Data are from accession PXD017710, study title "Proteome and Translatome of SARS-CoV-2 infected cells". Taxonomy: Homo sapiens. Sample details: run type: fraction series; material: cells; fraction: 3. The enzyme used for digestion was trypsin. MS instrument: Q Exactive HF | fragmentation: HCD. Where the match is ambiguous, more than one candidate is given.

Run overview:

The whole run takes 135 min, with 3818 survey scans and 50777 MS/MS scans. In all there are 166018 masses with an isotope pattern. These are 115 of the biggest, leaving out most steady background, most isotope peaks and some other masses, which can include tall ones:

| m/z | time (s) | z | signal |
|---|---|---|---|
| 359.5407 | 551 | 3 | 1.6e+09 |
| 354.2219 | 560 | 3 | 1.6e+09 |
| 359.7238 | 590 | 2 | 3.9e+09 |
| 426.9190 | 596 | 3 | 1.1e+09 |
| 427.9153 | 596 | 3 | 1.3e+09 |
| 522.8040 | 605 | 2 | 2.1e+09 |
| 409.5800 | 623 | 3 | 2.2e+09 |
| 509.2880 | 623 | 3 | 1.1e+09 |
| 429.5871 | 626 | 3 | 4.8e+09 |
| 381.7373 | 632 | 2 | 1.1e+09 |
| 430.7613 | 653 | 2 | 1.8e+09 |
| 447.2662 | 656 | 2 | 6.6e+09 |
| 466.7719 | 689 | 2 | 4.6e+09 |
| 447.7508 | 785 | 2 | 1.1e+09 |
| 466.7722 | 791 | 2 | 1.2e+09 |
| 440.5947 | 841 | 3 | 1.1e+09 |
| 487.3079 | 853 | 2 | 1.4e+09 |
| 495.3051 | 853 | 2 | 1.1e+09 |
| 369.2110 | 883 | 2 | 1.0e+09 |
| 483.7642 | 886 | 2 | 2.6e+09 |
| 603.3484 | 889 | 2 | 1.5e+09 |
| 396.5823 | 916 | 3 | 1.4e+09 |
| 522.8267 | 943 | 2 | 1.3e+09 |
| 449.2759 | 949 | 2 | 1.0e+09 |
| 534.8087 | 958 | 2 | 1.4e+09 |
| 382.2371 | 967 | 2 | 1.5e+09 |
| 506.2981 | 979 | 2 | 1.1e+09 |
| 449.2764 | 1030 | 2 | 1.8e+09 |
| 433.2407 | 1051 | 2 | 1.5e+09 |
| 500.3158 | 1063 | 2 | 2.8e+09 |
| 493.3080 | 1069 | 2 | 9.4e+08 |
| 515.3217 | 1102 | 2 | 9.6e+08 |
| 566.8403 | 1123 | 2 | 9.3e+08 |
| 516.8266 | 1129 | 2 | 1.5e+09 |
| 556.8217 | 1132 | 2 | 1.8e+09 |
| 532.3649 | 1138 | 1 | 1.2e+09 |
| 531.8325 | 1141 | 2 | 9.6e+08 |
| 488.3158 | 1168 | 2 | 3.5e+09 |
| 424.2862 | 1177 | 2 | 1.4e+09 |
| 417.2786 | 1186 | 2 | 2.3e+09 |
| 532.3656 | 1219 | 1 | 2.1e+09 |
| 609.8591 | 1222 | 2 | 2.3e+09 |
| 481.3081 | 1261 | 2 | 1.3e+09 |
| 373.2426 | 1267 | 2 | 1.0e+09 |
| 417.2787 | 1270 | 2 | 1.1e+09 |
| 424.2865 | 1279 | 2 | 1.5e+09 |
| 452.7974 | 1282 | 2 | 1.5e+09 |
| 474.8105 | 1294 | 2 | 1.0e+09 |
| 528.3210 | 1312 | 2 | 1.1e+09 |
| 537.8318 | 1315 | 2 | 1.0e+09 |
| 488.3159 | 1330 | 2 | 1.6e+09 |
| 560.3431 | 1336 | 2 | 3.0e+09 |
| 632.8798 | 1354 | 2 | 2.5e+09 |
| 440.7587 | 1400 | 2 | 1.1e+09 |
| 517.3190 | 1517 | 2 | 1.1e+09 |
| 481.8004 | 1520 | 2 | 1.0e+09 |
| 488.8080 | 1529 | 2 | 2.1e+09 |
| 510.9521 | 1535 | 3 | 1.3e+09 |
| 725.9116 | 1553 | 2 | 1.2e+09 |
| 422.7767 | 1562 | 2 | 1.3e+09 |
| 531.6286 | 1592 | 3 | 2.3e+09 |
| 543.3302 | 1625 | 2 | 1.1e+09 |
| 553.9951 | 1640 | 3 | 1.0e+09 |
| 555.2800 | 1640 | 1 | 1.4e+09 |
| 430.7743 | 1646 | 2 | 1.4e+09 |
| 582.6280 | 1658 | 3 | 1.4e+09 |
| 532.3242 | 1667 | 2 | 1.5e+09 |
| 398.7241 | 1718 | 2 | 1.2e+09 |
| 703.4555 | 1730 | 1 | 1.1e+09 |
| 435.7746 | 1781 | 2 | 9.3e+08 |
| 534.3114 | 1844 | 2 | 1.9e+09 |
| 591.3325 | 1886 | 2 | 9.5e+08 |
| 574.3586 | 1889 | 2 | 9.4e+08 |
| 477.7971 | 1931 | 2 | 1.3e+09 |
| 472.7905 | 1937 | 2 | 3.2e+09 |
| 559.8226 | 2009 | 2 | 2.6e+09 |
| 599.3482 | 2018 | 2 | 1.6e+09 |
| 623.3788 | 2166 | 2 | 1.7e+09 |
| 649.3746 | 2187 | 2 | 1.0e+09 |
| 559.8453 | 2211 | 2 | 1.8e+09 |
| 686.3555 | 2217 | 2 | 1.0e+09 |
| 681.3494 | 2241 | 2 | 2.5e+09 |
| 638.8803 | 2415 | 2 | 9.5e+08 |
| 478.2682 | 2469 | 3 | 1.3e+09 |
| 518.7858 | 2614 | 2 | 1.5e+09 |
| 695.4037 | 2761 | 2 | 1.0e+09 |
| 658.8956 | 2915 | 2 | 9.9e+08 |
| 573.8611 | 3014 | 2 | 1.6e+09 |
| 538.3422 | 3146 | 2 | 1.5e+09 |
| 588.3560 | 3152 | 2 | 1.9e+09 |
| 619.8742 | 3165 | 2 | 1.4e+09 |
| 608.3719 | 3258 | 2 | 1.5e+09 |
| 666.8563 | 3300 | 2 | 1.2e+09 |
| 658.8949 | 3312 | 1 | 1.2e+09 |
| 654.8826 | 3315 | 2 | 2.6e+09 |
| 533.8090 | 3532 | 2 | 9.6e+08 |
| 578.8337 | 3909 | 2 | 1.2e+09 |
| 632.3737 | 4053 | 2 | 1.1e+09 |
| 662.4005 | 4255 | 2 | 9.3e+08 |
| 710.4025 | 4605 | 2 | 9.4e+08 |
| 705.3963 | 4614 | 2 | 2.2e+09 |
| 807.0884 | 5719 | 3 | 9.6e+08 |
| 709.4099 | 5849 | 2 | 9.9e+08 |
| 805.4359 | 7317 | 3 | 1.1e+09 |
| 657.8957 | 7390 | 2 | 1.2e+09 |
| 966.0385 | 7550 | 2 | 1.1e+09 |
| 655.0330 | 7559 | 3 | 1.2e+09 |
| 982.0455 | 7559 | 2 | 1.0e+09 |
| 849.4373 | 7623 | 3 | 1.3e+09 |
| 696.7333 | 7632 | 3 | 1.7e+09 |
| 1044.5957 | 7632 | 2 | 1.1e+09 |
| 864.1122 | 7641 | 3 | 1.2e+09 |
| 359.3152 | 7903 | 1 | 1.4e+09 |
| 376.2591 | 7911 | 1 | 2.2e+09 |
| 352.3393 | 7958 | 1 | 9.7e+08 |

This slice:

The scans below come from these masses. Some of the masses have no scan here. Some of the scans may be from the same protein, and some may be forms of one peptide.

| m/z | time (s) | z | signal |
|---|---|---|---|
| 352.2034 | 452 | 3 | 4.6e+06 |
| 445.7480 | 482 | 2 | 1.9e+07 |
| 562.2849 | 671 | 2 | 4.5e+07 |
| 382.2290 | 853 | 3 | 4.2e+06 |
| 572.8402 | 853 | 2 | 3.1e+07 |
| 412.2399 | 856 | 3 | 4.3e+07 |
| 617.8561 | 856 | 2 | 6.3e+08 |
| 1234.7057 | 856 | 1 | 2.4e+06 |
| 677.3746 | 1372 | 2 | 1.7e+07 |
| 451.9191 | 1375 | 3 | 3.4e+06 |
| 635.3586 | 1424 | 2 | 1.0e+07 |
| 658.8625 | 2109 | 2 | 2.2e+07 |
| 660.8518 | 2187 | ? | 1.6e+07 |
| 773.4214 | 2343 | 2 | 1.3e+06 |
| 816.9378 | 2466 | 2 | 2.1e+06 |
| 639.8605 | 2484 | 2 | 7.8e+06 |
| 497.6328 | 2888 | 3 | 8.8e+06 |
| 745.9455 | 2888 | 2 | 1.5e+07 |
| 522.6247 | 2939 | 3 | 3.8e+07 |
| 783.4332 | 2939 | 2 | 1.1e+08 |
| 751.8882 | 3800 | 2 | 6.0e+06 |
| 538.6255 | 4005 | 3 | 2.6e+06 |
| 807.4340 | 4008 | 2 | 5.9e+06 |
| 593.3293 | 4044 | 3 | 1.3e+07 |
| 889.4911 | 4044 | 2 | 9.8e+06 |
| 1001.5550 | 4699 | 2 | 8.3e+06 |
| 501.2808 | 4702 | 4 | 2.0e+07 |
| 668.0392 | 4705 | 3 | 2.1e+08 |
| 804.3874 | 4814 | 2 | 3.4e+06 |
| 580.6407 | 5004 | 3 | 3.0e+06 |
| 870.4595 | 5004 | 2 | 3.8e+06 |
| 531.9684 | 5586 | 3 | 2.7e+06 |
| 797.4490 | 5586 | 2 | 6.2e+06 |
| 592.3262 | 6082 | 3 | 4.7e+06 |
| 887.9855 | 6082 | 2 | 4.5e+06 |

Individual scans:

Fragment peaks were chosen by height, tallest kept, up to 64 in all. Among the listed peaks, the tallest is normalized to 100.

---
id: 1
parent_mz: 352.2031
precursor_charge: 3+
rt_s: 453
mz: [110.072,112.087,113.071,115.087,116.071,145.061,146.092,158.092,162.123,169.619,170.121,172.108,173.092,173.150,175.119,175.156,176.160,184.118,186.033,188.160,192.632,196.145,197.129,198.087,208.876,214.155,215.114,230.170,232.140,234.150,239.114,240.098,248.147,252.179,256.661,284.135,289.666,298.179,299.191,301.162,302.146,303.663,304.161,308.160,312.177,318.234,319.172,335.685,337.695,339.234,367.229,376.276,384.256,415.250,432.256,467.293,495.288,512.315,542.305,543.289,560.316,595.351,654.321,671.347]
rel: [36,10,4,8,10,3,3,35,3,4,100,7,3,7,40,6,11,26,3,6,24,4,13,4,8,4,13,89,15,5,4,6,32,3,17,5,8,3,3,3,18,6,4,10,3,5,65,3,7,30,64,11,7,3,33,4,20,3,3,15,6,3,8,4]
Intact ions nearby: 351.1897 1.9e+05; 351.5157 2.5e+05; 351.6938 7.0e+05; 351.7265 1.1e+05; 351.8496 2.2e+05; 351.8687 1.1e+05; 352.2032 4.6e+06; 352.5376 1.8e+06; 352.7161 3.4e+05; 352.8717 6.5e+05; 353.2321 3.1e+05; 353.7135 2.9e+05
Annotated peaks: {"y1 +R": 175.119, "y2 +G": 232.140, "y3 +S": 319.172, "y4 +I": 432.256, "y5 +Q": 560.316, "b1 +[+229.1629]-H": 367.229, "b1++": 184.118, "b2 +Q": 495.288, "b2++": 248.147, "b3++ +Q": 312.177, "y1-NH3": 158.092, "y2-NH3": 215.114, "y3-H2O": 301.162, "y3-NH3": 302.146, "y5-H2O": 542.305, "y5-NH3": 543.289, "y6-NH3": 671.347, "y6-H2O++": 335.685, "b3-NH3++": 303.663, "a1": 339.234, "a2": 467.293, "a3": 595.351, "SG internal": 145.061, "immonium H": 110.072, "immonium R-NH3": 112.087, "intact tag": 230.170}
Best candidate: [+229.1629]-HQQISGR
Probability: 99%

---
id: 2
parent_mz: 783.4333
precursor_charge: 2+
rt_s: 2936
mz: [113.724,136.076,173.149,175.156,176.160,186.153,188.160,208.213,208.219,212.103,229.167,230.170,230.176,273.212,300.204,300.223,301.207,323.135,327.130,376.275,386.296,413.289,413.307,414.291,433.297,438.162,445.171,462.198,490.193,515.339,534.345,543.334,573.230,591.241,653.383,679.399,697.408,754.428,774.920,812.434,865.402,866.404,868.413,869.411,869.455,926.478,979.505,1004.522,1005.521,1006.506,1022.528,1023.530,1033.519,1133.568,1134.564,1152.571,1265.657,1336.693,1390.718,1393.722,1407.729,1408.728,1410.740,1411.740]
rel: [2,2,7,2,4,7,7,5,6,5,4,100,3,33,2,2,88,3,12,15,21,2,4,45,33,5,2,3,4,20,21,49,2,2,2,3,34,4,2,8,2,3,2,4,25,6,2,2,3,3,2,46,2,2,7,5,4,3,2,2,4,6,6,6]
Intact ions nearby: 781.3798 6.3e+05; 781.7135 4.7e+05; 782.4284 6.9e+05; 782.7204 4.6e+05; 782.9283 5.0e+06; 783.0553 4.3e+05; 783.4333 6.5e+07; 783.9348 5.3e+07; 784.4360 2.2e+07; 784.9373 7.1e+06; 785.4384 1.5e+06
Annotated peaks: {"y1 +K[+229.1629]": 376.275, "y2 +G": 433.297, "y3 +T": 534.345, "y4 +Y": 697.408, "y5 +D": 812.434, "y6 +N": 926.478, "y7 +P": 1023.530, "y8 +E": 1152.571, "y9 +I": 1265.657, "b1 +[+229.1629]-A": 301.207, "b2 +I": 414.291, "b3 +E": 543.334, "b5 +PN": 754.428, "b6 +D": 869.455, "b8 +YT": 1133.568, "y4-H2O": 679.399, "y7-H2O": 1005.521, "y7-NH3": 1006.506, "y8-H2O": 1134.564, "a1": 273.212, "a2": 386.296, "a3": 515.339, "parent-NH3++": 774.920, "PN internal": 212.103, "PND internal": 327.130, "PNDY internal": 490.193, "PNDYT internal": 591.241, "immonium Y": 136.076, "intact tag": 230.170}
Best candidate: [+229.1629]-AIEPNDYTGK[+229.1629]
Probability: 99%

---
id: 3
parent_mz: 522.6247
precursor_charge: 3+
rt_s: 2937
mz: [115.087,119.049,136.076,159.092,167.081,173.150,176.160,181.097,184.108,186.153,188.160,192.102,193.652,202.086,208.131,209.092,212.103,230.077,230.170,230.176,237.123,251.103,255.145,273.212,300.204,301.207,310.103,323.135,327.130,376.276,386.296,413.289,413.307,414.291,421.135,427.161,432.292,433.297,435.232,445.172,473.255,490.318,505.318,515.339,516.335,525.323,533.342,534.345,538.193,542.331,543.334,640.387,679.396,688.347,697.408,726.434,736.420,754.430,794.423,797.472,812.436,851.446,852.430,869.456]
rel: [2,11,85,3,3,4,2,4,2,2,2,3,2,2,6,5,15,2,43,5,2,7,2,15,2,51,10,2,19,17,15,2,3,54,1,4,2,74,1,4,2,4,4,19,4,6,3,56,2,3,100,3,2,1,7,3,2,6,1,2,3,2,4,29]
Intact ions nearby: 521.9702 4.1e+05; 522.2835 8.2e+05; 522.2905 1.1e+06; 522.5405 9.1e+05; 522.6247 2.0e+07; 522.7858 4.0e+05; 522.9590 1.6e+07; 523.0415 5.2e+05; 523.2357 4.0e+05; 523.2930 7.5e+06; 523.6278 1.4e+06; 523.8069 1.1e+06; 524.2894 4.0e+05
Same neutral mass as scan 2, in a different charge state and at about the same time. The peaks in common include that scan's b3, b5, b6, y1, y2, y3, y4 and y5.
Annotated peaks: {"y1 +K[+229.1629]": 376.276, "y2 +G": 433.297, "y3 +T": 534.345, "y4 +Y": 697.408, "y5 +D": 812.436, "b1 +[+229.1629]-A": 301.207, "b2 +I": 414.291, "b3 +E": 543.334, "b4 +P": 640.387, "b5 +N": 754.430, "b6 +D": 869.456, "y3-H2O": 516.335, "y4-H2O": 679.396, "y5-H2O": 794.423, "b3-H2O": 525.323, "b5-H2O": 736.420, "b6-H2O": 851.446, "b6-NH3": 852.430, "a1": 273.212, "a2": 386.296, "a3": 515.339, "a5": 726.434, "PN-CO internal": 184.108, "PN internal": 212.103, "ND internal": 230.077, "PND internal": 327.130, "immonium Y": 136.076, "intact tag": 230.170}
Best candidate: [+229.1629]-AIEPNDYTGK[+229.1629]
Probability: 99%

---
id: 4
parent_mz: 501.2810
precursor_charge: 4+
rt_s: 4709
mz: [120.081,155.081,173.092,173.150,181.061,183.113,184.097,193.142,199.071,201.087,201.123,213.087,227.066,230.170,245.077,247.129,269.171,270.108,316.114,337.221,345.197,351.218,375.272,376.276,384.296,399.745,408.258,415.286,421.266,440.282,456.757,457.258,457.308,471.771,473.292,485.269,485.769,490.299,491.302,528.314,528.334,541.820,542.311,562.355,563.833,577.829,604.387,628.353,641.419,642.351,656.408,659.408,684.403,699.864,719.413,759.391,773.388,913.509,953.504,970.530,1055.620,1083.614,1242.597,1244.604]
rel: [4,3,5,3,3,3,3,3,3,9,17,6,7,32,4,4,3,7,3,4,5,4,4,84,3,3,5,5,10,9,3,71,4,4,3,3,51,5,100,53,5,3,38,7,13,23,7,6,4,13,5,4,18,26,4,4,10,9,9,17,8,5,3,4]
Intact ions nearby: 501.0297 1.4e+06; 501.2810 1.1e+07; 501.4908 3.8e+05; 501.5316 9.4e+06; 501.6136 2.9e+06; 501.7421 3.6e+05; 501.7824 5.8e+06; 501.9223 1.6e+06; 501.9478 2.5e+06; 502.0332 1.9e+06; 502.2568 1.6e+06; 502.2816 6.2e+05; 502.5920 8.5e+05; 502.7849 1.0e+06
Annotated peaks: {"y1 +K[+229.1629]": 376.276, "y2 +D": 491.302, "y3 +I": 604.387, "y4 +D": 719.413, "b2 +[+229.1629]-AR": 457.308, "b4++ +PF": 351.218, "b5++ +P": 399.745, "b6 +D": 913.509, "b6++": 457.258, "b7 +G": 970.530, "b7++": 485.769, "b8 +L": 1083.614, "b8++": 542.311, "b9++ +A": 577.829, "b10++ +E": 642.351, "b11++ +D": 699.864, "y2-H2O": 473.292, "b2-NH3": 440.282, "b3-NH3++": 269.171, "b4-NH3": 684.403, "b7-NH3": 953.504, "a8": 1055.620, "AE-CO internal": 173.092, "AE internal": 201.087, "PD internal": 213.087, "ED-H2O internal": 227.066, "ED internal": 245.077, "PDG internal": 270.108, "AED internal": 316.114, "immonium F": 120.081, "intact tag": 230.170}
Best candidate: [+229.1629]-ARPFPDGLAEDIDK[+229.1629]
Probability: 99%

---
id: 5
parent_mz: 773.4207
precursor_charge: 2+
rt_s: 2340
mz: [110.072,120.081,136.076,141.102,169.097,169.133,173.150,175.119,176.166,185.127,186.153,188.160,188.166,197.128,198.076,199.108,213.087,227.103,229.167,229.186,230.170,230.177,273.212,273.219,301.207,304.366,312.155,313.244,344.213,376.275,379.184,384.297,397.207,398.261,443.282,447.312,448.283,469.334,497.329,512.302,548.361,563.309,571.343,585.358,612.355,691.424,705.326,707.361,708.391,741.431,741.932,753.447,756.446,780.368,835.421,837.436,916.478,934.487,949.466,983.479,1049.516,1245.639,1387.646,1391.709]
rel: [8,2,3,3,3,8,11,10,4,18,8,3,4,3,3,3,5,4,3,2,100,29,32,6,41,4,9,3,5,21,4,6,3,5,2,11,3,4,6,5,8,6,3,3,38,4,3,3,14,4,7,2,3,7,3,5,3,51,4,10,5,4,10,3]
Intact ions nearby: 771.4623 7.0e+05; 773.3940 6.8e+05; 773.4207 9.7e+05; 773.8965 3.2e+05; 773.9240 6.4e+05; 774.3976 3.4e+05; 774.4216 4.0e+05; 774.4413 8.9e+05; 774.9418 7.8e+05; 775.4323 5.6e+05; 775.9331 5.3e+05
Annotated peaks: {"y1 +K[+229.1629]": 376.275, "y2 +A": 447.312, "y3 +T": 548.361, "y4 +C[+57.0215]": 708.391, "y5 +E": 837.436, "y6 +P": 934.487, "y7 +D": 1049.516, "y9 +PV": 1245.639, "b1 +[+229.1629]-A": 301.207, "b2 +P": 398.261, "b3 +V": 497.329, "b4 +D": 612.355, "y6-H2O": 916.478, "a1": 273.212, "a3": 469.334, "PV-CO internal": 169.133, "PV internal": 197.128, "PE-CO internal": 199.108, "DP internal": 213.087, "PE internal": 227.103, "PVD internal": 312.155, "intact tag": 230.170}
Best candidate: [+229.1629]-APVDPEC[+57.0215]TAK[+229.1629]
Probability: 99%

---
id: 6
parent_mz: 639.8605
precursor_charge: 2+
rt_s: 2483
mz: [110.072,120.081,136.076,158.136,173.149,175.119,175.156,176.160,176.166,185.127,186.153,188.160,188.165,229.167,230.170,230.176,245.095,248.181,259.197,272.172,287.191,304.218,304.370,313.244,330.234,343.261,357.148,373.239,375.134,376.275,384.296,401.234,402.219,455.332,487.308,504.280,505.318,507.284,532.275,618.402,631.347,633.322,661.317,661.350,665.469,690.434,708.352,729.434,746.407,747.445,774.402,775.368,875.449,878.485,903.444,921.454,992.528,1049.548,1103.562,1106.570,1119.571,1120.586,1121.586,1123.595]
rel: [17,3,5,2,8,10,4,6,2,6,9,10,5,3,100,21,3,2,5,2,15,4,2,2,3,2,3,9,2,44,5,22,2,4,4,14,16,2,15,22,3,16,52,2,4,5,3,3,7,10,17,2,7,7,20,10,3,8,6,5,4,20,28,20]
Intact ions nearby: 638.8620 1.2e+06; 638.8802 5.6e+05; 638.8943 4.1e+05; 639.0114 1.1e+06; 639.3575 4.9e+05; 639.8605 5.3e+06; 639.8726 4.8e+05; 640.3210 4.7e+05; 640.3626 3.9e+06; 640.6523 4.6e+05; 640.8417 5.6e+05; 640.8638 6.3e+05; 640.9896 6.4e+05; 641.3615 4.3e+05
Annotated peaks: {"y1 +K[+229.1629]": 376.275, "y2 +E": 505.318, "y3 +L": 618.402, "y4 +E": 747.445, "y5 +M": 878.485, "y6 +N": 992.528, "b1 +[+229.1629]-G": 287.191, "b2 +N": 401.234, "b3 +M": 532.275, "b4 +E": 661.317, "b5 +L": 774.402, "b6 +E": 903.444, "y2-H2O": 487.308, "y4-H2O": 729.434, "a1": 259.197, "a2": 373.239, "a3": 504.280, "a4": 633.322, "a5": 746.407, "a6": 875.449, "parent-NH3++": 631.347, "NME internal": 375.134, "intact tag": 230.170}
Best candidate: [+229.1629]-GNMELEK[+229.1629]
Probability: 99%

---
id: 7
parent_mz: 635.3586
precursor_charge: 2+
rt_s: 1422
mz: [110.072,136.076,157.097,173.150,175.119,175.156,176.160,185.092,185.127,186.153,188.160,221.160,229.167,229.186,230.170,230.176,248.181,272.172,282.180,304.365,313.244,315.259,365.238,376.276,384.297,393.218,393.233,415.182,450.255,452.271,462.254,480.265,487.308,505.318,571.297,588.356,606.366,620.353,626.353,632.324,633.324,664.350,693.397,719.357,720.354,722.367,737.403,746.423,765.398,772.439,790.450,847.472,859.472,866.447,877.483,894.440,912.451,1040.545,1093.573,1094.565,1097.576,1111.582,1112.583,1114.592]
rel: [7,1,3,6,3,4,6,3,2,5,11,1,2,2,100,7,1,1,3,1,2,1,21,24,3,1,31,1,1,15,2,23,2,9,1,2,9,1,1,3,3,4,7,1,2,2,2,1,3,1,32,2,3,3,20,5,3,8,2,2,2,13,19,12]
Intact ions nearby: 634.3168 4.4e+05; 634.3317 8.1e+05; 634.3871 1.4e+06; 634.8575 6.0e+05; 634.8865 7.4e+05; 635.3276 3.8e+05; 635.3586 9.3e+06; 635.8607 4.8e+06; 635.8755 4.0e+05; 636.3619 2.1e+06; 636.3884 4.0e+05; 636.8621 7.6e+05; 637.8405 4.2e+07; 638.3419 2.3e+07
Annotated peaks: {"y1 +K[+229.1629]": 376.276, "y2 +E": 505.318, "y3 +T": 606.366, "y4 +S": 693.397, "y5 +P": 790.450, "y6 +S": 877.483, "b1 +[+229.1629]-Y": 393.233, "b2 +S": 480.265, "b4 +PS": 664.350, "b5 +T": 765.398, "b6 +E": 894.440, "y2-H2O": 487.308, "y3-H2O": 588.356, "y5-H2O": 772.439, "y6-H2O": 859.472, "b2-H2O": 462.254, "a1": 365.238, "a2": 452.271, "a5": 737.403, "a6": 866.447, "parent-H2O++": 626.353, "SP-CO internal": 157.097, "SP internal": 185.092, "PSTE internal": 415.182, "immonium Y": 136.076, "intact tag": 230.170}
Best candidate: [+229.1629]-YSPSTEK[+229.1629]
Probability: 99%

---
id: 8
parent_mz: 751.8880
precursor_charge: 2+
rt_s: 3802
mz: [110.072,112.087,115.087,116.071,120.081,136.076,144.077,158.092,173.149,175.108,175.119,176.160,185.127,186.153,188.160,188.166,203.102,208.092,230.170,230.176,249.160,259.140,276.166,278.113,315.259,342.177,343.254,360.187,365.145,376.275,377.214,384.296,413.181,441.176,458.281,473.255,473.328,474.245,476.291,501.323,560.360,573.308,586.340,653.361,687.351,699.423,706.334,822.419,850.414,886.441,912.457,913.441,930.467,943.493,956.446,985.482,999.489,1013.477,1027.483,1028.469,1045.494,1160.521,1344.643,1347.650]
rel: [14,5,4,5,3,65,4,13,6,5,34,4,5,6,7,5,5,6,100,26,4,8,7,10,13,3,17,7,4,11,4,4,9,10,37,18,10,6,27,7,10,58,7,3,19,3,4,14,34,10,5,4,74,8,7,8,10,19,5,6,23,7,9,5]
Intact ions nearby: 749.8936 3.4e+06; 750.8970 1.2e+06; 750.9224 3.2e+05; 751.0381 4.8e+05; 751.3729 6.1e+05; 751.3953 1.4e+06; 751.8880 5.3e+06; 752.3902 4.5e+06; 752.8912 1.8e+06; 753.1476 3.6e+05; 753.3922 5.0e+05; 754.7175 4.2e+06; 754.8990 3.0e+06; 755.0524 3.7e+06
Annotated peaks: {"y1 +R": 175.119, "y2 +T": 276.166, "y3 +T": 377.214, "y5 +YI": 653.361, "y8 +GGY": 930.467, "y9 +N[+0.9840]": 1045.494, "y10 +D": 1160.521, "b1 +[+229.1629]-L": 343.254, "b2 +D": 458.281, "b3 +N[+0.9840]": 573.308, "b5 +GG": 687.351, "b6 +Y": 850.414, "b7 +Y": 1013.477, "y1-NH3": 158.092, "y2-NH3": 259.140, "y3-NH3": 360.187, "y8-H2O": 912.457, "y8-NH3": 913.441, "y9-H2O": 1027.483, "y9-NH3": 1028.469, "a1": 315.259, "a6": 822.419, "a7": 985.482, "TT-CO internal": 175.108, "TT internal": 203.102, "GGY internal": 278.113, "GGYY internal": 441.176, "immonium R-NH3": 112.087, "immonium Y": 136.076, "intact tag": 230.170}
Best candidate: [+229.1629]-LDN[+0.9840]GGYYITTR
Probability: 99%

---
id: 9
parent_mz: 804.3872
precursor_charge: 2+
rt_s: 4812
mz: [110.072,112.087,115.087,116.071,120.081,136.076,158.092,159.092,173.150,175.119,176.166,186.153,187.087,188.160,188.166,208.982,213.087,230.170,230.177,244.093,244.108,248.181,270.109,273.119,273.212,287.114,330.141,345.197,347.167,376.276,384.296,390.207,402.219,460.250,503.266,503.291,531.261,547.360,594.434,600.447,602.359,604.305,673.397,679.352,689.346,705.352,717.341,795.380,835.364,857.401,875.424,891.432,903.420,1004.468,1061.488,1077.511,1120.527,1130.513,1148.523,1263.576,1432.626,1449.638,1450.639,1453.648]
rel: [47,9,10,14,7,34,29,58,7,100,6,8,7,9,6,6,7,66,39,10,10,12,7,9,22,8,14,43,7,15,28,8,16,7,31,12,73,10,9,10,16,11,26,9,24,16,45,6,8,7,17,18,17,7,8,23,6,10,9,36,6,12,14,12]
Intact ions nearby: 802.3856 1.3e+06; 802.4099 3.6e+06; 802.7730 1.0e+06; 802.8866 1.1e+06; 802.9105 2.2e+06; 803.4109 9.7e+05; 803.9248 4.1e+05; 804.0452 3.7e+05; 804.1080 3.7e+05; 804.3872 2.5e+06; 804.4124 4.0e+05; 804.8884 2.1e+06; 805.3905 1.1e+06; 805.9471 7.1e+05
Annotated peaks: {"y1 +R": 175.119, "y3 +GD": 347.167, "y4 +I": 460.250, "y6 +GS": 604.305, "y7 +T": 705.352, "y8 +W": 891.432, "y9 +W": 1077.511, "y11 +GE": 1263.576, "b1 +[+229.1629]-D": 345.197, "b2 +G": 402.219, "b3 +E": 531.261, "b4 +W": 717.341, "b5 +W": 903.420, "b6 +T": 1004.468, "b7 +G": 1061.488, "b8 +S": 1148.523, "y1-NH3": 158.092, "y2-NH3": 273.119, "y3-NH3": 330.141, "b8-H2O": 1130.513, "a3": 503.266, "a4": 689.346, "a5": 875.424, "a8": 1120.527, "parent-H2O++": 795.380, "immonium R-NH3": 112.087, "immonium W": 159.092, "intact tag": 230.170}
Best candidate: [+229.1629]-DGEWWTGSIGDR
Probability: 99%

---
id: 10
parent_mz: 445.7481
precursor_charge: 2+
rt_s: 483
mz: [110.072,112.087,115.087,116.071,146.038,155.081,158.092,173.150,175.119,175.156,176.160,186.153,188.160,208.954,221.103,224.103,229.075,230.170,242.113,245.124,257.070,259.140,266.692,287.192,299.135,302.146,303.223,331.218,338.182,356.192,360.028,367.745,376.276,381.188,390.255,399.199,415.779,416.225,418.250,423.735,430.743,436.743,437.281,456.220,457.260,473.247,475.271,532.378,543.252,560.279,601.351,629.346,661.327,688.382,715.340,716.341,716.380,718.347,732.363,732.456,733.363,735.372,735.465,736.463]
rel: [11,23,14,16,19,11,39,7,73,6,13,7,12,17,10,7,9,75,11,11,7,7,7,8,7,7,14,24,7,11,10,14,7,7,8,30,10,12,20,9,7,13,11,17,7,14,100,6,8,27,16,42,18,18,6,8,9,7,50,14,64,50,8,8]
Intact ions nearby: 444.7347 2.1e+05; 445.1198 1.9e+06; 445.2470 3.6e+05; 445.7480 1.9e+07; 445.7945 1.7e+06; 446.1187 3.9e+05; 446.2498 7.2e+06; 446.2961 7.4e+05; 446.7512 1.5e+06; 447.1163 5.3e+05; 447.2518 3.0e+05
Annotated peaks: {"y1 +R": 175.119, "y5": 473.247, "y6 +S": 560.279, "b1 +[+229.1629]-T": 331.218, "b2 +S": 418.250, "b5 +PGG": 629.346, "b6 +S": 716.380, "y1-NH3": 158.092, "y2-NH3": 245.124, "y3-NH3": 302.146, "y5-NH3": 456.220, "y6-NH3": 543.252, "a1": 303.223, "a2": 390.255, "a5": 601.351, "a6": 688.382, "parent-H2O++": 436.743, "SPG-H2O internal": 224.103, "SPG internal": 242.113, "SPGG internal": 299.135, "immonium R-NH3": 112.087, "intact tag": 230.170}
Best candidate: [+229.1629]-TSPGGSR
Probability: 45%
Competing matches: [+229.1629]-TSGPGSR (10%)
The peaks leave doubt about the order of one residue pair.

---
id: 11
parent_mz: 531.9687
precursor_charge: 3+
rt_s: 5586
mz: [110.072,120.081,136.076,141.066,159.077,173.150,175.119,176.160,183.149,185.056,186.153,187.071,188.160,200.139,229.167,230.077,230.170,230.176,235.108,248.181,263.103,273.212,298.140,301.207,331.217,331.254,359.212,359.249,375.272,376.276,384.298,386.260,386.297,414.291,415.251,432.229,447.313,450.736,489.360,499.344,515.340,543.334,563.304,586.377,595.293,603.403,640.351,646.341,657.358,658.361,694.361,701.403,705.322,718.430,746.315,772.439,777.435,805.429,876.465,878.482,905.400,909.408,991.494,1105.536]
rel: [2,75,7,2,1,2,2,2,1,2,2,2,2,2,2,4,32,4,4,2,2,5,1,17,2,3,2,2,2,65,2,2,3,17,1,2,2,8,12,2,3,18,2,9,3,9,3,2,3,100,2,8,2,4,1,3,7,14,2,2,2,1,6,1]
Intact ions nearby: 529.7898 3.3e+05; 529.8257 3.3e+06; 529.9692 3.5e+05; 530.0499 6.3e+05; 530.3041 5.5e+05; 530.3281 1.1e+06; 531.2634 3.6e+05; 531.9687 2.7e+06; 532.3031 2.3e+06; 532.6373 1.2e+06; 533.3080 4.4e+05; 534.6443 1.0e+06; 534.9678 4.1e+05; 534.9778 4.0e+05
Annotated peaks: {"y1 +K[+229.1629]": 376.276, "y2 +I": 489.360, "y3 +N": 603.403, "y4 +D": 718.430, "b1 +[+229.1629]-A": 301.207, "b2 +L": 414.291, "b3 +E": 543.334, "b4 +D": 658.361, "b5 +F": 805.429, "b6 +A": 876.465, "b7 +D": 991.494, "b8 +N": 1105.536, "y1-NH3": 359.249, "y3-NH3": 586.377, "y4-NH3": 701.403, "y5-NH3": 772.439, "b4-H2O": 640.351, "a1": 273.212, "a2": 386.297, "a3": 515.340, "a5": 777.435, "AD-CO internal": 159.077, "AD internal": 187.071, "DN internal": 230.077, "DF-CO internal": 235.108, "DF internal": 263.103, "immonium F": 120.081, "intact tag": 230.170}
Best candidate: [+229.1629]-ALEDFADNIK[+229.1629]
Probability: 99%

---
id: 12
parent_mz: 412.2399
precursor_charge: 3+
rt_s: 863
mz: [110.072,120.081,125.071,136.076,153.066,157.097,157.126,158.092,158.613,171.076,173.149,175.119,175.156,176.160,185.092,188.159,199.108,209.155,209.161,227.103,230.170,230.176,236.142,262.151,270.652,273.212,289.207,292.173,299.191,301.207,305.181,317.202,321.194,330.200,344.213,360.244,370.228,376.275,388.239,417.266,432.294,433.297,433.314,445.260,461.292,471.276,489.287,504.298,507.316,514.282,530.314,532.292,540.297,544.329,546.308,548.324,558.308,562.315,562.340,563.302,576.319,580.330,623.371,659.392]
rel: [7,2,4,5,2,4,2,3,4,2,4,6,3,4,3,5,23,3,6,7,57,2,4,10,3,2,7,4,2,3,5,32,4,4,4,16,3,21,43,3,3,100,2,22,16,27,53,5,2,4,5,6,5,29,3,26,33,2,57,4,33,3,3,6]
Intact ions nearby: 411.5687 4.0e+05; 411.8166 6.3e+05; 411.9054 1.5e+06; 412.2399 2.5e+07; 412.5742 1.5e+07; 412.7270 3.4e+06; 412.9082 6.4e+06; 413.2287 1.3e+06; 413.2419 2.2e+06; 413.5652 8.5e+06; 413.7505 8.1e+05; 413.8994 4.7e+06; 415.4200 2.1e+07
Annotated peaks: {"y1 +K[+229.1629]": 376.275, "y2 +G": 433.297, "y3 +E": 562.340, "y4 +P": 659.392, "y4++": 330.200, "b1 +[+229.1629]-S": 317.202, "b2 +A": 388.239, "b3 +T": 489.287, "b4 +S": 576.319, "y3-H2O": 544.329, "y4-H2O++": 321.194, "b2-H2O": 370.228, "b3-H2O": 471.276, "b4-H2O": 558.308, "a1": 289.207, "a2": 360.244, "a3": 461.292, "a4": 548.324, "SP-CO internal": 157.097, "SP internal": 185.092, "PE-CO internal": 199.108, "PE internal": 227.103, "intact tag": 230.170}
Best candidate: [+229.1629]-SATSPEGK[+229.1629]
Probability: 99%

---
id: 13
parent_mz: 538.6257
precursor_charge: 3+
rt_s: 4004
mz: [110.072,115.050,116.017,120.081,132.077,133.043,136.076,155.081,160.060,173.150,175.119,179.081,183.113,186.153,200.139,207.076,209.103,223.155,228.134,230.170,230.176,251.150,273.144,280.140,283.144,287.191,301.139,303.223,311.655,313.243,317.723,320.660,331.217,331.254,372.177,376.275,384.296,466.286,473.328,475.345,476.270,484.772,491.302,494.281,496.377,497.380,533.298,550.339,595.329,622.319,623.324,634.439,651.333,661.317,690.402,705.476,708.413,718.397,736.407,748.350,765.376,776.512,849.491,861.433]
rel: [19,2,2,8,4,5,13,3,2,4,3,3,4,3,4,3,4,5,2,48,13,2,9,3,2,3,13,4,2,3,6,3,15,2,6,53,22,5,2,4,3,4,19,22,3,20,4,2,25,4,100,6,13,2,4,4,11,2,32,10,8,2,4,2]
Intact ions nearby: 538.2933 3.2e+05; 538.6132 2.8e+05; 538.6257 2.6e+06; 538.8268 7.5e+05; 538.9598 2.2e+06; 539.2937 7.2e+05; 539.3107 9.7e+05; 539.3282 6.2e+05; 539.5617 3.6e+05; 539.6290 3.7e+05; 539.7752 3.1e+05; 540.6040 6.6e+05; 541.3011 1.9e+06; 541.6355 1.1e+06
Annotated peaks: {"y1 +K[+229.1629]": 376.275, "y2 +D": 491.302, "y3 +C[+57.0215]": 651.333, "y4 +N": 765.376, "b1 +[+229.1629]-T": 331.217, "b2 +Y": 494.281, "b3 +E": 623.324, "b4 +L": 736.407, "b5 +L": 849.491, "y4-NH3": 748.350, "y5-NH3": 861.433, "b2-H2O": 476.270, "b4-H2O": 718.397, "a1": 303.223, "a2": 466.286, "a3": 595.329, "a4": 708.413, "LN-CO internal": 200.139, "LN internal": 228.134, "immonium C(cam)": 133.043, "immonium Y": 136.076, "intact tag": 230.170}
Best candidate: [+229.1629]-TYELLNC[+57.0215]DK[+229.1629]
Probability: 99%

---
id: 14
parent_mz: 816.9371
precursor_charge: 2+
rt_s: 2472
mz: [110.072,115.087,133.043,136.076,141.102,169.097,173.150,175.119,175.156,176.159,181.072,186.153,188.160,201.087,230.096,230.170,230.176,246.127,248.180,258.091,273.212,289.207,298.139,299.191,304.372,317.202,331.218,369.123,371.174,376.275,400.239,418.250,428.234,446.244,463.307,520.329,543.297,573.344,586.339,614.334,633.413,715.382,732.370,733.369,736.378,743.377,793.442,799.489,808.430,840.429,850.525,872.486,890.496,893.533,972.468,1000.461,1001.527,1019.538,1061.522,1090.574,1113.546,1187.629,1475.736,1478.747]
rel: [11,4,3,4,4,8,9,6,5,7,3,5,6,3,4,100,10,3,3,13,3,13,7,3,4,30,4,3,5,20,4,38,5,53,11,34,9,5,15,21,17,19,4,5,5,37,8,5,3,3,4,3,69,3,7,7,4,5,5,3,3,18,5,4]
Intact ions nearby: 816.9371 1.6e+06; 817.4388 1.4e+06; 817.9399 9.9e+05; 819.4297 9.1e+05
Annotated peaks: {"y1 +K[+229.1629]": 376.275, "y2 +S": 463.307, "y3 +G": 520.329, "y4 +I": 633.413, "y5 +C[+57.0215]": 793.442, "y6 +P": 890.496, "y7 +E": 1019.538, "y8 +A": 1090.574, "y9 +P": 1187.629, "b1 +[+229.1629]-S": 317.202, "b2 +E": 446.244, "b3 +P": 543.297, "b4 +A": 614.334, "b5 +E": 743.377, "b6 +P": 840.429, "b7 +C[+57.0215]": 1000.461, "b8 +I": 1113.546, "y6-H2O": 872.486, "y7-H2O": 1001.527, "b2-H2O": 428.234, "a1": 289.207, "a2": 418.250, "a4": 586.339, "a5": 715.382, "a7": 972.468, "parent-NH3++": 808.430, "PA-CO internal": 141.102, "PA internal": 169.097, "AE internal": 201.087, "PC[+57.0215]-CO internal": 230.096, "PC[+57.0215] internal": 258.091, "EPA internal": 298.139, "PC[+57.0215]I internal": 371.174, "immonium C(cam)": 133.043, "intact tag": 230.170}
Best candidate: [+229.1629]-SEPAEPC[+57.0215]IGSK[+229.1629]
Probability: 99%

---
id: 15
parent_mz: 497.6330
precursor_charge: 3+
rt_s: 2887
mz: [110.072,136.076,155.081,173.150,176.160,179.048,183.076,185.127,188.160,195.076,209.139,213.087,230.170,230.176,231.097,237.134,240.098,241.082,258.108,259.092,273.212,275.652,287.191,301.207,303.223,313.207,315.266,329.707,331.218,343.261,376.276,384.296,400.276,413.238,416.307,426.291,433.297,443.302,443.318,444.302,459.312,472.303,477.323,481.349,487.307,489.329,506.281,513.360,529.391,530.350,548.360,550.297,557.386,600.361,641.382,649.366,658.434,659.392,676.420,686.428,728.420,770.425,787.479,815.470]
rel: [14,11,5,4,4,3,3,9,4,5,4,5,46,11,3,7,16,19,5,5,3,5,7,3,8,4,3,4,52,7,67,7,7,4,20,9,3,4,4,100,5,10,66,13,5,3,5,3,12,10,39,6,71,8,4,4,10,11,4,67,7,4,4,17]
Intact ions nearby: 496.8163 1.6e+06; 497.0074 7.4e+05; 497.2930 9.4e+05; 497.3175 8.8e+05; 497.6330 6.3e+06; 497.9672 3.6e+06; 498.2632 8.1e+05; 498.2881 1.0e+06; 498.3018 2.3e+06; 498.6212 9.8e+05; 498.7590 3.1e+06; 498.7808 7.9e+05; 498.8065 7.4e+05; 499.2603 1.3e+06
Annotated peaks: {"y1 +K[+229.1629]": 376.276, "y2 +T": 477.323, "y3 +A": 548.360, "y4 +Q": 676.420, "b1 +[+229.1629]-T": 331.218, "b2 +I": 444.302, "b3 +I": 557.386, "b4 +E": 686.428, "b5 +E": 815.470, "y2-H2O": 459.312, "y3-H2O": 530.350, "y4-NH3": 659.392, "y4-H2O++": 329.707, "b2-H2O": 426.291, "a1": 303.223, "a2": 416.307, "a3": 529.391, "a4": 658.434, "a5": 787.479, "EE-CO internal": 231.097, "EQ-H2O internal": 240.098, "EE-H2O internal": 241.082, "EQ internal": 258.108, "EE internal": 259.092, "intact tag": 230.170}
Best candidate: [+229.1629]-TIIEEQATK[+229.1629]
Probability: 99%

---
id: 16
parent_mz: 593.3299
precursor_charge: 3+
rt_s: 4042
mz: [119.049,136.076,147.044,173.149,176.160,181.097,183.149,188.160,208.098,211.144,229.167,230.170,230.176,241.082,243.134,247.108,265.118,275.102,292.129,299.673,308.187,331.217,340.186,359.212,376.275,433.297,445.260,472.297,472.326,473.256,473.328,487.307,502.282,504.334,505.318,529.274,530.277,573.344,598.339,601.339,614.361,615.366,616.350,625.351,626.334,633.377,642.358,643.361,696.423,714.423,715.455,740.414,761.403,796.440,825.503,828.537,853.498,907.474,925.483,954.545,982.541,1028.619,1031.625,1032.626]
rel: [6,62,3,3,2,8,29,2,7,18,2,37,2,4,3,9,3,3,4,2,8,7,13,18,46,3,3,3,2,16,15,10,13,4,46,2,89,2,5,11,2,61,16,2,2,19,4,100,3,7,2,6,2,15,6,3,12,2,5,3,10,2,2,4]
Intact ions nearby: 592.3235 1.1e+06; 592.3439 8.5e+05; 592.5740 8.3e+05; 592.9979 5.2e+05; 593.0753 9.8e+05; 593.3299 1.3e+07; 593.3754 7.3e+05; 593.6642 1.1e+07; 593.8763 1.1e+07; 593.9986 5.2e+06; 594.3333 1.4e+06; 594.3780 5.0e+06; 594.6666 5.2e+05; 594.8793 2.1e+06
Annotated peaks: {"y1 +K[+229.1629]": 376.275, "y2 +E": 505.318, "y3 +Q": 633.377, "y4 +Y": 796.440, "y5 +E": 925.483, "b1 +[+229.1629]-E": 359.212, "b2 +N": 473.256, "b3 +G": 530.277, "b4 +L": 643.361, "b5 +P": 740.414, "b6 +L": 853.498, "b7 +E": 982.541, "y2-H2O": 487.307, "y3-H2O": 615.366, "y3-NH3": 616.350, "y3-H2O++": 308.187, "y5-H2O": 907.474, "b4-H2O": 625.351, "b4-NH3": 626.334, "a1": 331.217, "a2": 445.260, "a3": 502.282, "a6": 825.503, "a7": 954.545, "LP-CO internal": 183.149, "LP internal": 211.144, "LE internal": 243.134, "YQ internal": 292.129, "PLE internal": 340.186, "immonium Y": 136.076, "intact tag": 230.170}
Best candidate: [+229.1629]-ENGLPLEYQEK[+229.1629]
Probability: 99%

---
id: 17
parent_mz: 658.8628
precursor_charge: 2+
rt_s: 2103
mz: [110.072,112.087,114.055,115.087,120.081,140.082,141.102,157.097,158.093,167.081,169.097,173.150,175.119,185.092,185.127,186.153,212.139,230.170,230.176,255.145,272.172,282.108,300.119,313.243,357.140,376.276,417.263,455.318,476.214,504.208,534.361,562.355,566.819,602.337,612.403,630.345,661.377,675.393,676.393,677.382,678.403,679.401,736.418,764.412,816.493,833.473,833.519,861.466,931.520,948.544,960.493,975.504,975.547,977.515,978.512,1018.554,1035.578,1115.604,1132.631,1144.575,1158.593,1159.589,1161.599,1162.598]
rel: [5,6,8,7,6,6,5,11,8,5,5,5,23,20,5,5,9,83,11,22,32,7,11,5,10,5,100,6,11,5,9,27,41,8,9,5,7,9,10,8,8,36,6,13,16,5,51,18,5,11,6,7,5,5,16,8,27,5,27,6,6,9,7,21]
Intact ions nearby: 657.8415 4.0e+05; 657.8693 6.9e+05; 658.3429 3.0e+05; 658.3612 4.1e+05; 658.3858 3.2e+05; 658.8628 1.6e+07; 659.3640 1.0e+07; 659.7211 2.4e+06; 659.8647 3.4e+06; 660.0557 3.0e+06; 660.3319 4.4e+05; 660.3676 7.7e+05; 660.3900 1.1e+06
Annotated peaks: {"y1 +R": 175.119, "y2 +P": 272.172, "y5 +GFK[+229.1629]": 833.519, "y5++": 417.263, "y6 +D": 948.544, "y7 +S": 1035.578, "y8 +P": 1132.631, "y8++": 566.819, "y9++ +A": 602.337, "b1 +[+42.0106]-A": 114.055, "b2 +A": 185.092, "y1-NH3": 158.093, "y2-NH3": 255.145, "y3-NH3": 612.403, "y5-NH3": 816.493, "y6-NH3": 931.520, "y7-NH3": 1018.554, "y8-NH3": 1115.604, "b2-H2O": 167.081, "a2": 157.097, "AP-CO internal": 141.102, "AP internal": 169.097, "PSD-H2O internal": 282.108, "PSD internal": 300.119, "PSDG internal": 357.140, "K[+229.1629]P internal": 455.318, "PSDGF internal": 504.208, "GFK[+229.1629] internal": 562.355, "DGFK[+229.1629] internal": 677.382, "PSDGFK[+229.1629] internal": 861.466, "immonium R-NH3": 112.087, "immonium F": 120.081, "intact tag": 230.170}
Best candidate: [+42.0106]-AAPSDGFK[+229.1629]PR
Probability: 99%

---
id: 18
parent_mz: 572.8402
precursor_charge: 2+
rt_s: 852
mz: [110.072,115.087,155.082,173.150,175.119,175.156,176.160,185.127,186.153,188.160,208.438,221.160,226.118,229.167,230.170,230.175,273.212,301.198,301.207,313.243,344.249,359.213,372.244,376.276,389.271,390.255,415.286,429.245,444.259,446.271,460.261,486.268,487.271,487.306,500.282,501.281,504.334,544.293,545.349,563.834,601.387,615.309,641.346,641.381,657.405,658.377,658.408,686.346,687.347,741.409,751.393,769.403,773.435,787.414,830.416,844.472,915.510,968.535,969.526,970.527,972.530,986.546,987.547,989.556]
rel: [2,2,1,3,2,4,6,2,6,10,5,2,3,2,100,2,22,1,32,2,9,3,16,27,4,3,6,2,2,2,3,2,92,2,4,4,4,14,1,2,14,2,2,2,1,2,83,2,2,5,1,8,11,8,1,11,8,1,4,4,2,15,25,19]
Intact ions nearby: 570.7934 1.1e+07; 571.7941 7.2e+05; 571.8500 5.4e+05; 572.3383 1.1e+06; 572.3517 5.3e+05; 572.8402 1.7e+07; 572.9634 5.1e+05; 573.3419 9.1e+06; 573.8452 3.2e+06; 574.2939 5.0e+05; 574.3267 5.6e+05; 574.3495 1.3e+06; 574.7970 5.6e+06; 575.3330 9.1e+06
Annotated peaks: {"y1 +K[+229.1629]": 376.276, "y2 +Q": 504.334, "y3 +P": 601.387, "y4 +G": 658.408, "y5 +D": 773.435, "y6 +A": 844.472, "b1 +[+229.1629]-A": 301.207, "b2 +A": 372.244, "b3 +D": 487.271, "b4 +G": 544.293, "b5 +P": 641.346, "b6 +Q": 769.403, "y2-NH3": 487.306, "y4-NH3": 641.381, "b6-H2O": 751.393, "a1": 273.212, "a2": 344.249, "a6": 741.409, "parent-H2O++": 563.834, "GP internal": 155.082, "PQ internal": 226.118, "intact tag": 230.170}
Best candidate: [+229.1629]-AADGPQK[+229.1629]
Probability: 99%

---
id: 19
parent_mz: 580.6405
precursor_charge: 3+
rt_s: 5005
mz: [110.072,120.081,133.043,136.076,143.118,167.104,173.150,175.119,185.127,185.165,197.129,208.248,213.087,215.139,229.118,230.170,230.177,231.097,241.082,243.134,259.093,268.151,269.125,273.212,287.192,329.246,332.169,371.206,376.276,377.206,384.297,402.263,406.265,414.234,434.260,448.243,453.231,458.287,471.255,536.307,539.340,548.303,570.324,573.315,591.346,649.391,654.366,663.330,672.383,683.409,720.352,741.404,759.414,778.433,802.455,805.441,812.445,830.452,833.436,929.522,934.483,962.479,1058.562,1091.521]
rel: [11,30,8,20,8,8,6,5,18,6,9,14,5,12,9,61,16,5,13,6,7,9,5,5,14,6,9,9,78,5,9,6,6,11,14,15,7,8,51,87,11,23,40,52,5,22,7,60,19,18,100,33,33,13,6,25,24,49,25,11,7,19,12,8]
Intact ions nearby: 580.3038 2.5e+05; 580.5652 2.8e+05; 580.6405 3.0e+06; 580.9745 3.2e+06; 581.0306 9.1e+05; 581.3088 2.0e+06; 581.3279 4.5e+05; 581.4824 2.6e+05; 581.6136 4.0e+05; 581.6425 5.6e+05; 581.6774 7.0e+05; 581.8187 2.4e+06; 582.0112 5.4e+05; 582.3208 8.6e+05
Annotated peaks: {"y1 +K[+229.1629]": 376.276, "y2 +C[+57.0215]": 536.307, "y3 +L": 649.391, "y4 +E": 778.433, "b1 +[+229.1629]-G": 287.192, "b2 +F": 434.260, "b3 +N": 548.303, "b4 +D": 663.330, "b5 +G": 720.352, "b6 +L": 833.436, "b7 +E": 962.479, "b8 +E": 1091.521, "a2": 406.265, "a6": 805.441, "a7": 934.483, "immonium F": 120.081, "immonium C(cam)": 133.043, "intact tag": 230.170}
Best candidate: [+229.1629]-GFNDGLEELC[+57.0215]K[+229.1629]
Probability: 99%

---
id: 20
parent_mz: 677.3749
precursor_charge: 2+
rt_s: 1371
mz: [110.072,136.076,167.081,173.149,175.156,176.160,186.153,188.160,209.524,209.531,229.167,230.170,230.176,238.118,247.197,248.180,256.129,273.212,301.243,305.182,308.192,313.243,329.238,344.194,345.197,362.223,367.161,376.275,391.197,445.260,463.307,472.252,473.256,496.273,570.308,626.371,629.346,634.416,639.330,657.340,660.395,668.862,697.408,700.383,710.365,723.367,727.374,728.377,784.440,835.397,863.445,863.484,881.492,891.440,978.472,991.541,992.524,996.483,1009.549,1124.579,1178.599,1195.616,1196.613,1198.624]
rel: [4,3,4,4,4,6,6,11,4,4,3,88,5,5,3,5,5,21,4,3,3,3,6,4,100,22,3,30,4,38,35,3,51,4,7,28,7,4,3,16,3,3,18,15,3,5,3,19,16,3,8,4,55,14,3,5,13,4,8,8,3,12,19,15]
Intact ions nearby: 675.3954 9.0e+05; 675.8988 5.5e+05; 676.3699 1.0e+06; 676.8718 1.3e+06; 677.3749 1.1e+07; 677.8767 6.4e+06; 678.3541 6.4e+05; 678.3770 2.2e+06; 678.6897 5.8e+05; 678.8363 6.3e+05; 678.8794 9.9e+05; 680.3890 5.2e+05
Annotated peaks: {"y1 +K[+229.1629]": 376.275, "y2 +S": 463.307, "y3 +Y": 626.371, "y4 +A": 697.408, "y5 +S": 784.440, "y6 +P": 881.492, "y7 +Q": 1009.549, "b1 +[+229.1629]-D": 345.197, "b2 +Q": 473.256, "b3 +P": 570.308, "b4 +S": 657.340, "b5 +A": 728.377, "b6 +Y": 891.440, "b7 +S": 978.472, "y6-H2O": 863.484, "y7-H2O": 991.541, "y7-NH3": 992.524, "y7-H2O++": 496.273, "b4-H2O": 639.330, "b5-H2O": 710.365, "a2": 445.260, "a4": 629.346, "a5": 700.383, "a6": 863.445, "parent-NH3++": 668.862, "PSA-H2O internal": 238.118, "PSA internal": 256.129, "immonium Y": 136.076, "intact tag": 230.170}
Best candidate: [+229.1629]-DQPSAYSK[+229.1629]
Probability: 99%

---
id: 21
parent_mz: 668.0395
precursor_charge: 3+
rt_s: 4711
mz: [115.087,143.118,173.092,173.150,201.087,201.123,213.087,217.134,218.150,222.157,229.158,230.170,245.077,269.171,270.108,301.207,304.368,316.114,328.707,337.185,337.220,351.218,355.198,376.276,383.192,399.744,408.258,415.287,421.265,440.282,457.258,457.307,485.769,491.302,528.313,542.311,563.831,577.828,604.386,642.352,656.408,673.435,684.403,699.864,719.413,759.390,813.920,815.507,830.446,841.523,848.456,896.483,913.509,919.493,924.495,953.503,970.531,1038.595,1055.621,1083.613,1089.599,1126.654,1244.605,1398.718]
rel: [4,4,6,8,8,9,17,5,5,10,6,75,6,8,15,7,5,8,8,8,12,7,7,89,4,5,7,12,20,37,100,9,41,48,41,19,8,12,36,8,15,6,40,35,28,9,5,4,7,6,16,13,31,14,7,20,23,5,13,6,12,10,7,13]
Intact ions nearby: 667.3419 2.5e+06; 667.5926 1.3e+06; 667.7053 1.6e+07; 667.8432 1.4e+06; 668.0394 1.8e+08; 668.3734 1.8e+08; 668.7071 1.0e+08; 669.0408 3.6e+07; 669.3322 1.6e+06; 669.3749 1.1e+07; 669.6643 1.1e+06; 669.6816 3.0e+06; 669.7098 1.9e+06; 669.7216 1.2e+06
The same neutral mass as scan 4, in a different charge state and at about the same time. Shared peaks include that scan's b8++, b9++, b10++, b11++, y1, y2, y3 and y4.
Annotated peaks: {"y1 +K[+229.1629]": 376.276, "y2 +D": 491.302, "y3 +I": 604.386, "y4 +D": 719.413, "y5 +E": 848.456, "y6 +A": 919.493, "y8 +GL": 1089.599, "b1 +[+229.1629]-A": 301.207, "b2 +R": 457.307, "b2++": 229.158, "b4++ +PF": 351.218, "b5++ +P": 399.744, "b6 +D": 913.509, "b6++": 457.258, "b7 +G": 970.531, "b7++": 485.769, "b8 +L": 1083.613, "b8++": 542.311, "b9++ +A": 577.828, "b10++ +E": 642.352, "b11 +D": 1398.718, "b11++": 699.864, "b13++ +ID": 813.920, "y5-H2O": 830.446, "b2-NH3": 440.282, "b3-NH3++": 269.171, "b4-NH3": 684.403, "b6-NH3": 896.483, "b7-NH3": 953.503, "a8": 1055.621, "AE-CO internal": 173.092, "AE internal": 201.087, "PD internal": 213.087, "ED internal": 245.077, "PDG internal": 270.108, "AED internal": 316.114, "PDGL internal": 383.192, "intact tag": 230.170}
Best candidate: [+229.1629]-ARPFPDGLAEDIDK[+229.1629]
Probability: 99%

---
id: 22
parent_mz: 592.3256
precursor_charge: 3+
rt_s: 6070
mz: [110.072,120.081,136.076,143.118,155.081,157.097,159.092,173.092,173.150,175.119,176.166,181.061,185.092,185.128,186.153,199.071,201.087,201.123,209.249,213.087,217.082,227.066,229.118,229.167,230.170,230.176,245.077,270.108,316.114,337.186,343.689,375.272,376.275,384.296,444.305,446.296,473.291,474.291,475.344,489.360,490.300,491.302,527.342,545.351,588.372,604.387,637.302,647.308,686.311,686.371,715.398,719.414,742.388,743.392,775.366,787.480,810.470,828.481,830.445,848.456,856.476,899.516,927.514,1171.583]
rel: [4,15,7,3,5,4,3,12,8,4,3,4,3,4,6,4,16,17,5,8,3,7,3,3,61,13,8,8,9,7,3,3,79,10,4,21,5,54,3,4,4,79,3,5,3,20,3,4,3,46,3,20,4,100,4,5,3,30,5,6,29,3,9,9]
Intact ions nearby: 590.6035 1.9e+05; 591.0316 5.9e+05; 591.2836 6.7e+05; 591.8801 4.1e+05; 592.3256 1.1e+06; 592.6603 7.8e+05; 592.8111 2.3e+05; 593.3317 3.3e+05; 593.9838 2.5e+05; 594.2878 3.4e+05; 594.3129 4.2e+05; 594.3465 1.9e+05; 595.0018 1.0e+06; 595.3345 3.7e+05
Relative to scan 4, the neutral mass is about 227.14 Da lighter. The peaks in common include scan 4's y1, y2, y3 and y4. Shifted by that mass: scan 4's b6 to 686.371 (b4 here), b7 to 743.392 (b5 here), b8 to 856.476 (b6 here).
Annotated peaks: {"y1 +K[+229.1629]": 376.275, "y2 +D": 491.302, "y3 +I": 604.387, "y4 +D": 719.414, "y5 +E": 848.456, "b2 +[+229.1629]-PF": 474.291, "b4 +PD": 686.371, "b5 +G": 743.392, "b6 +L": 856.476, "b7 +A": 927.514, "b9 +ED": 1171.583, "y2-H2O": 473.291, "y5-H2O": 830.445, "a2": 446.296, "a5": 715.398, "a6": 828.481, "a7": 899.516, "AE-CO internal": 173.092, "PD-CO internal": 185.092, "LA internal": 185.128, "AE internal": 201.087, "DI-CO internal": 201.123, "PD internal": 213.087, "ED-CO internal": 217.082, "ED-H2O internal": 227.066, "DI internal": 229.118, "ED internal": 245.077, "PDG internal": 270.108, "AED internal": 316.114, "immonium F": 120.081, "intact tag": 230.170}
Best candidate: [+229.1629]-PFPDGLAEDIDK[+229.1629]
Probability: 99%

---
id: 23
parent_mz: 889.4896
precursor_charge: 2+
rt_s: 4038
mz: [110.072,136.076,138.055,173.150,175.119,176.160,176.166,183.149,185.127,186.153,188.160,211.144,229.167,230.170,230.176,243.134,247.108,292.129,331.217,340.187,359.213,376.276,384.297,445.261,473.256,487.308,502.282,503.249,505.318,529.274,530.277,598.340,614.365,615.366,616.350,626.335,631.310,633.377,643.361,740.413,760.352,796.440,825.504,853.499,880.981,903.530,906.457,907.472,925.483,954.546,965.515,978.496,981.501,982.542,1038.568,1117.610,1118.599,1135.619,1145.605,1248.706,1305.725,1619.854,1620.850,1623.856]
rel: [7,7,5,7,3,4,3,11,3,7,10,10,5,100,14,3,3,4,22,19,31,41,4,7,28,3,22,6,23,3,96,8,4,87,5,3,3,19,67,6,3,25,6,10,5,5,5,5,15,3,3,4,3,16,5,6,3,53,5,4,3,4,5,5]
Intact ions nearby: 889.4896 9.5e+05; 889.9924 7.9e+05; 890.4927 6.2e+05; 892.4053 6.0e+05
The same neutral mass as scan 16, in a different charge state and at about the same time. Recurring here: scan 16's b5, b6, b7, y1, y2, y3, y4 and y5.
Annotated peaks: {"y1 +K[+229.1629]": 376.276, "y2 +E": 505.318, "y3 +Q": 633.377, "y4 +Y": 796.440, "y5 +E": 925.483, "y6 +L": 1038.568, "y7 +P": 1135.619, "y8 +L": 1248.706, "y9 +G": 1305.725, "b1 +[+229.1629]-E": 359.213, "b2 +N": 473.256, "b3 +G": 530.277, "b4 +L": 643.361, "b5 +P": 740.413, "b6 +L": 853.499, "b7 +E": 982.542, "b8 +Y": 1145.605, "y2-H2O": 487.308, "y3-H2O": 615.366, "y3-NH3": 616.350, "y5-H2O": 907.472, "y7-H2O": 1117.610, "y7-NH3": 1118.599, "b4-NH3": 626.335, "b7-NH3": 965.515, "a1": 331.217, "a2": 445.261, "a3": 502.282, "a6": 825.504, "a7": 954.546, "parent-NH3++": 880.981, "LP-CO internal": 183.149, "LP internal": 211.144, "LE internal": 243.134, "YQ internal": 292.129, "PLE internal": 340.187, "PLEY internal": 503.249, "PLEYQ internal": 631.310, "PLEYQE internal": 760.352, "immonium Y": 136.076, "intact tag": 230.170}
Best candidate: [+229.1629]-ENGLPLEYQEK[+229.1629]
Probability: 99%

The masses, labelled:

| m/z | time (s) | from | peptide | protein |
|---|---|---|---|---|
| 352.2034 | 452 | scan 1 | [+229.1629]-HQQISGR | ITSN2 |
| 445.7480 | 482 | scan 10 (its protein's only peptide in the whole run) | [+229.1629]-TSPGGSR (only a guess) | LONRF1, if the peptide is right (rests on one peptide) |
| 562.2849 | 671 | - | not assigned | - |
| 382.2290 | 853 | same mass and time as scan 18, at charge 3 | [+229.1629]-AADGPQK[+229.1629] | EMG1 |
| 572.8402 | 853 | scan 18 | [+229.1629]-AADGPQK[+229.1629] | EMG1 |
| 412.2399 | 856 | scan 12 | [+229.1629]-SATSPEGK[+229.1629] | EEF2 |
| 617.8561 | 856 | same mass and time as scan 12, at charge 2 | [+229.1629]-SATSPEGK[+229.1629] | EEF2 |
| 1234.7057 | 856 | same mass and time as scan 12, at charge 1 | [+229.1629]-SATSPEGK[+229.1629] | EEF2 |
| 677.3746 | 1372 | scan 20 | [+229.1629]-DQPSAYSK[+229.1629] | TSFM |
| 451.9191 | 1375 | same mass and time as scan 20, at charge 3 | [+229.1629]-DQPSAYSK[+229.1629] | TSFM |
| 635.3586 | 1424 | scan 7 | [+229.1629]-YSPSTEK[+229.1629] | NRBF2 |
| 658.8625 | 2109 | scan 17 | [+42.0106]-AAPSDGFK[+229.1629]PR | EMG1 |
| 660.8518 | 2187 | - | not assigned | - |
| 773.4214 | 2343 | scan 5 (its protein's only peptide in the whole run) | [+229.1629]-APVDPEC[+57.0215]TAK[+229.1629] | PARP2 (rests on one peptide) |
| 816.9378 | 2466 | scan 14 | [+229.1629]-SEPAEPC[+57.0215]IGSK[+229.1629] | NRBF2 |
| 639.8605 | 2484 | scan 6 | [+229.1629]-GNMELEK[+229.1629] | ITSN2 |
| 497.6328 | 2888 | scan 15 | [+229.1629]-TIIEEQATK[+229.1629] | NRBF2 |
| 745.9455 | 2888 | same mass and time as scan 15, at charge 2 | [+229.1629]-TIIEEQATK[+229.1629] | NRBF2 |
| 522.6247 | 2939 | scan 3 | [+229.1629]-AIEPNDYTGK[+229.1629] | GGCT |
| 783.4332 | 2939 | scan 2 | [+229.1629]-AIEPNDYTGK[+229.1629] | GGCT |
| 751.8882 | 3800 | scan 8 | [+229.1629]-LDN[+0.9840]GGYYITTR | YES1 (or a close relative) |
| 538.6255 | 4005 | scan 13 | [+229.1629]-TYELLNC[+57.0215]DK[+229.1629] | EMG1 |
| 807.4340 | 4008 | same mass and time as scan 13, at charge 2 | [+229.1629]-TYELLNC[+57.0215]DK[+229.1629] | EMG1 |
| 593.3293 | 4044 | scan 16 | [+229.1629]-ENGLPLEYQEK[+229.1629] | GGCT |
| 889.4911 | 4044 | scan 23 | [+229.1629]-ENGLPLEYQEK[+229.1629] | GGCT |
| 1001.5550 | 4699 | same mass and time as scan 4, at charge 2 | [+229.1629]-ARPFPDGLAEDIDK[+229.1629] | EEF2 |
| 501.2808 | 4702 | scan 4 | [+229.1629]-ARPFPDGLAEDIDK[+229.1629] | EEF2 |
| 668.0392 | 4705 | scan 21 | [+229.1629]-ARPFPDGLAEDIDK[+229.1629] | EEF2 |
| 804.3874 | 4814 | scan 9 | [+229.1629]-DGEWWTGSIGDR | ITSN2 |
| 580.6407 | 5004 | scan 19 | [+229.1629]-GFNDGLEELC[+57.0215]K[+229.1629] | EXOC7 |
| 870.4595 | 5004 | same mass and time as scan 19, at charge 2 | [+229.1629]-GFNDGLEELC[+57.0215]K[+229.1629] | EXOC7 |
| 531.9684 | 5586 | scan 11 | [+229.1629]-ALEDFADNIK[+229.1629] | EXOC7 |
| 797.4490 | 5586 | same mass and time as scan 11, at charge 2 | [+229.1629]-ALEDFADNIK[+229.1629] | EXOC7 |
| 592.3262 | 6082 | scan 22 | [+229.1629]-PFPDGLAEDIDK[+229.1629] | EEF2 |
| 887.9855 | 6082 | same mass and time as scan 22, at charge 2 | [+229.1629]-PFPDGLAEDIDK[+229.1629] | EEF2 |

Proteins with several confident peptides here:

- Scans 1, 6 and 9: 3 peptides of Intersectin-2 (ITSN2, Q9NZM3). These scans cover residues 374-380, 502-508 and 1014-1025 of its 1697 residues.
- Scans 2, 3, 16 and 23: 2 peptides of Gamma-glutamylcyclotransferase (GGCT, O75223). These scans cover residues 149-159 and 162-171 of its 188 residues.
- Scans 4, 12, 21 and 22: 3 peptides of Elongation factor 2 (EEF2, P13639). These scans cover residues 276-283 and 606-619 of its 858 residues.
- Scans 7, 14 and 15: 3 peptides of Nuclear receptor-binding factor 2 (NRBF2, Q96F24). These scans cover residues 119-125, 149-159 and 166-174 of its 287 residues.
- Scans 11 and 19: 2 peptides of Exocyst complex component 7 (EXOC7, Q9UPT5). These scans cover residues 475-484 and 658-668 of its 735 residues.
- Scans 13, 17 and 18: 3 peptides of Ribosomal RNA small subunit methyltransferase NEP1 (EMG1, Q92979). These scans cover residues 2-11, 60-68 and 148-154 of its 244 residues.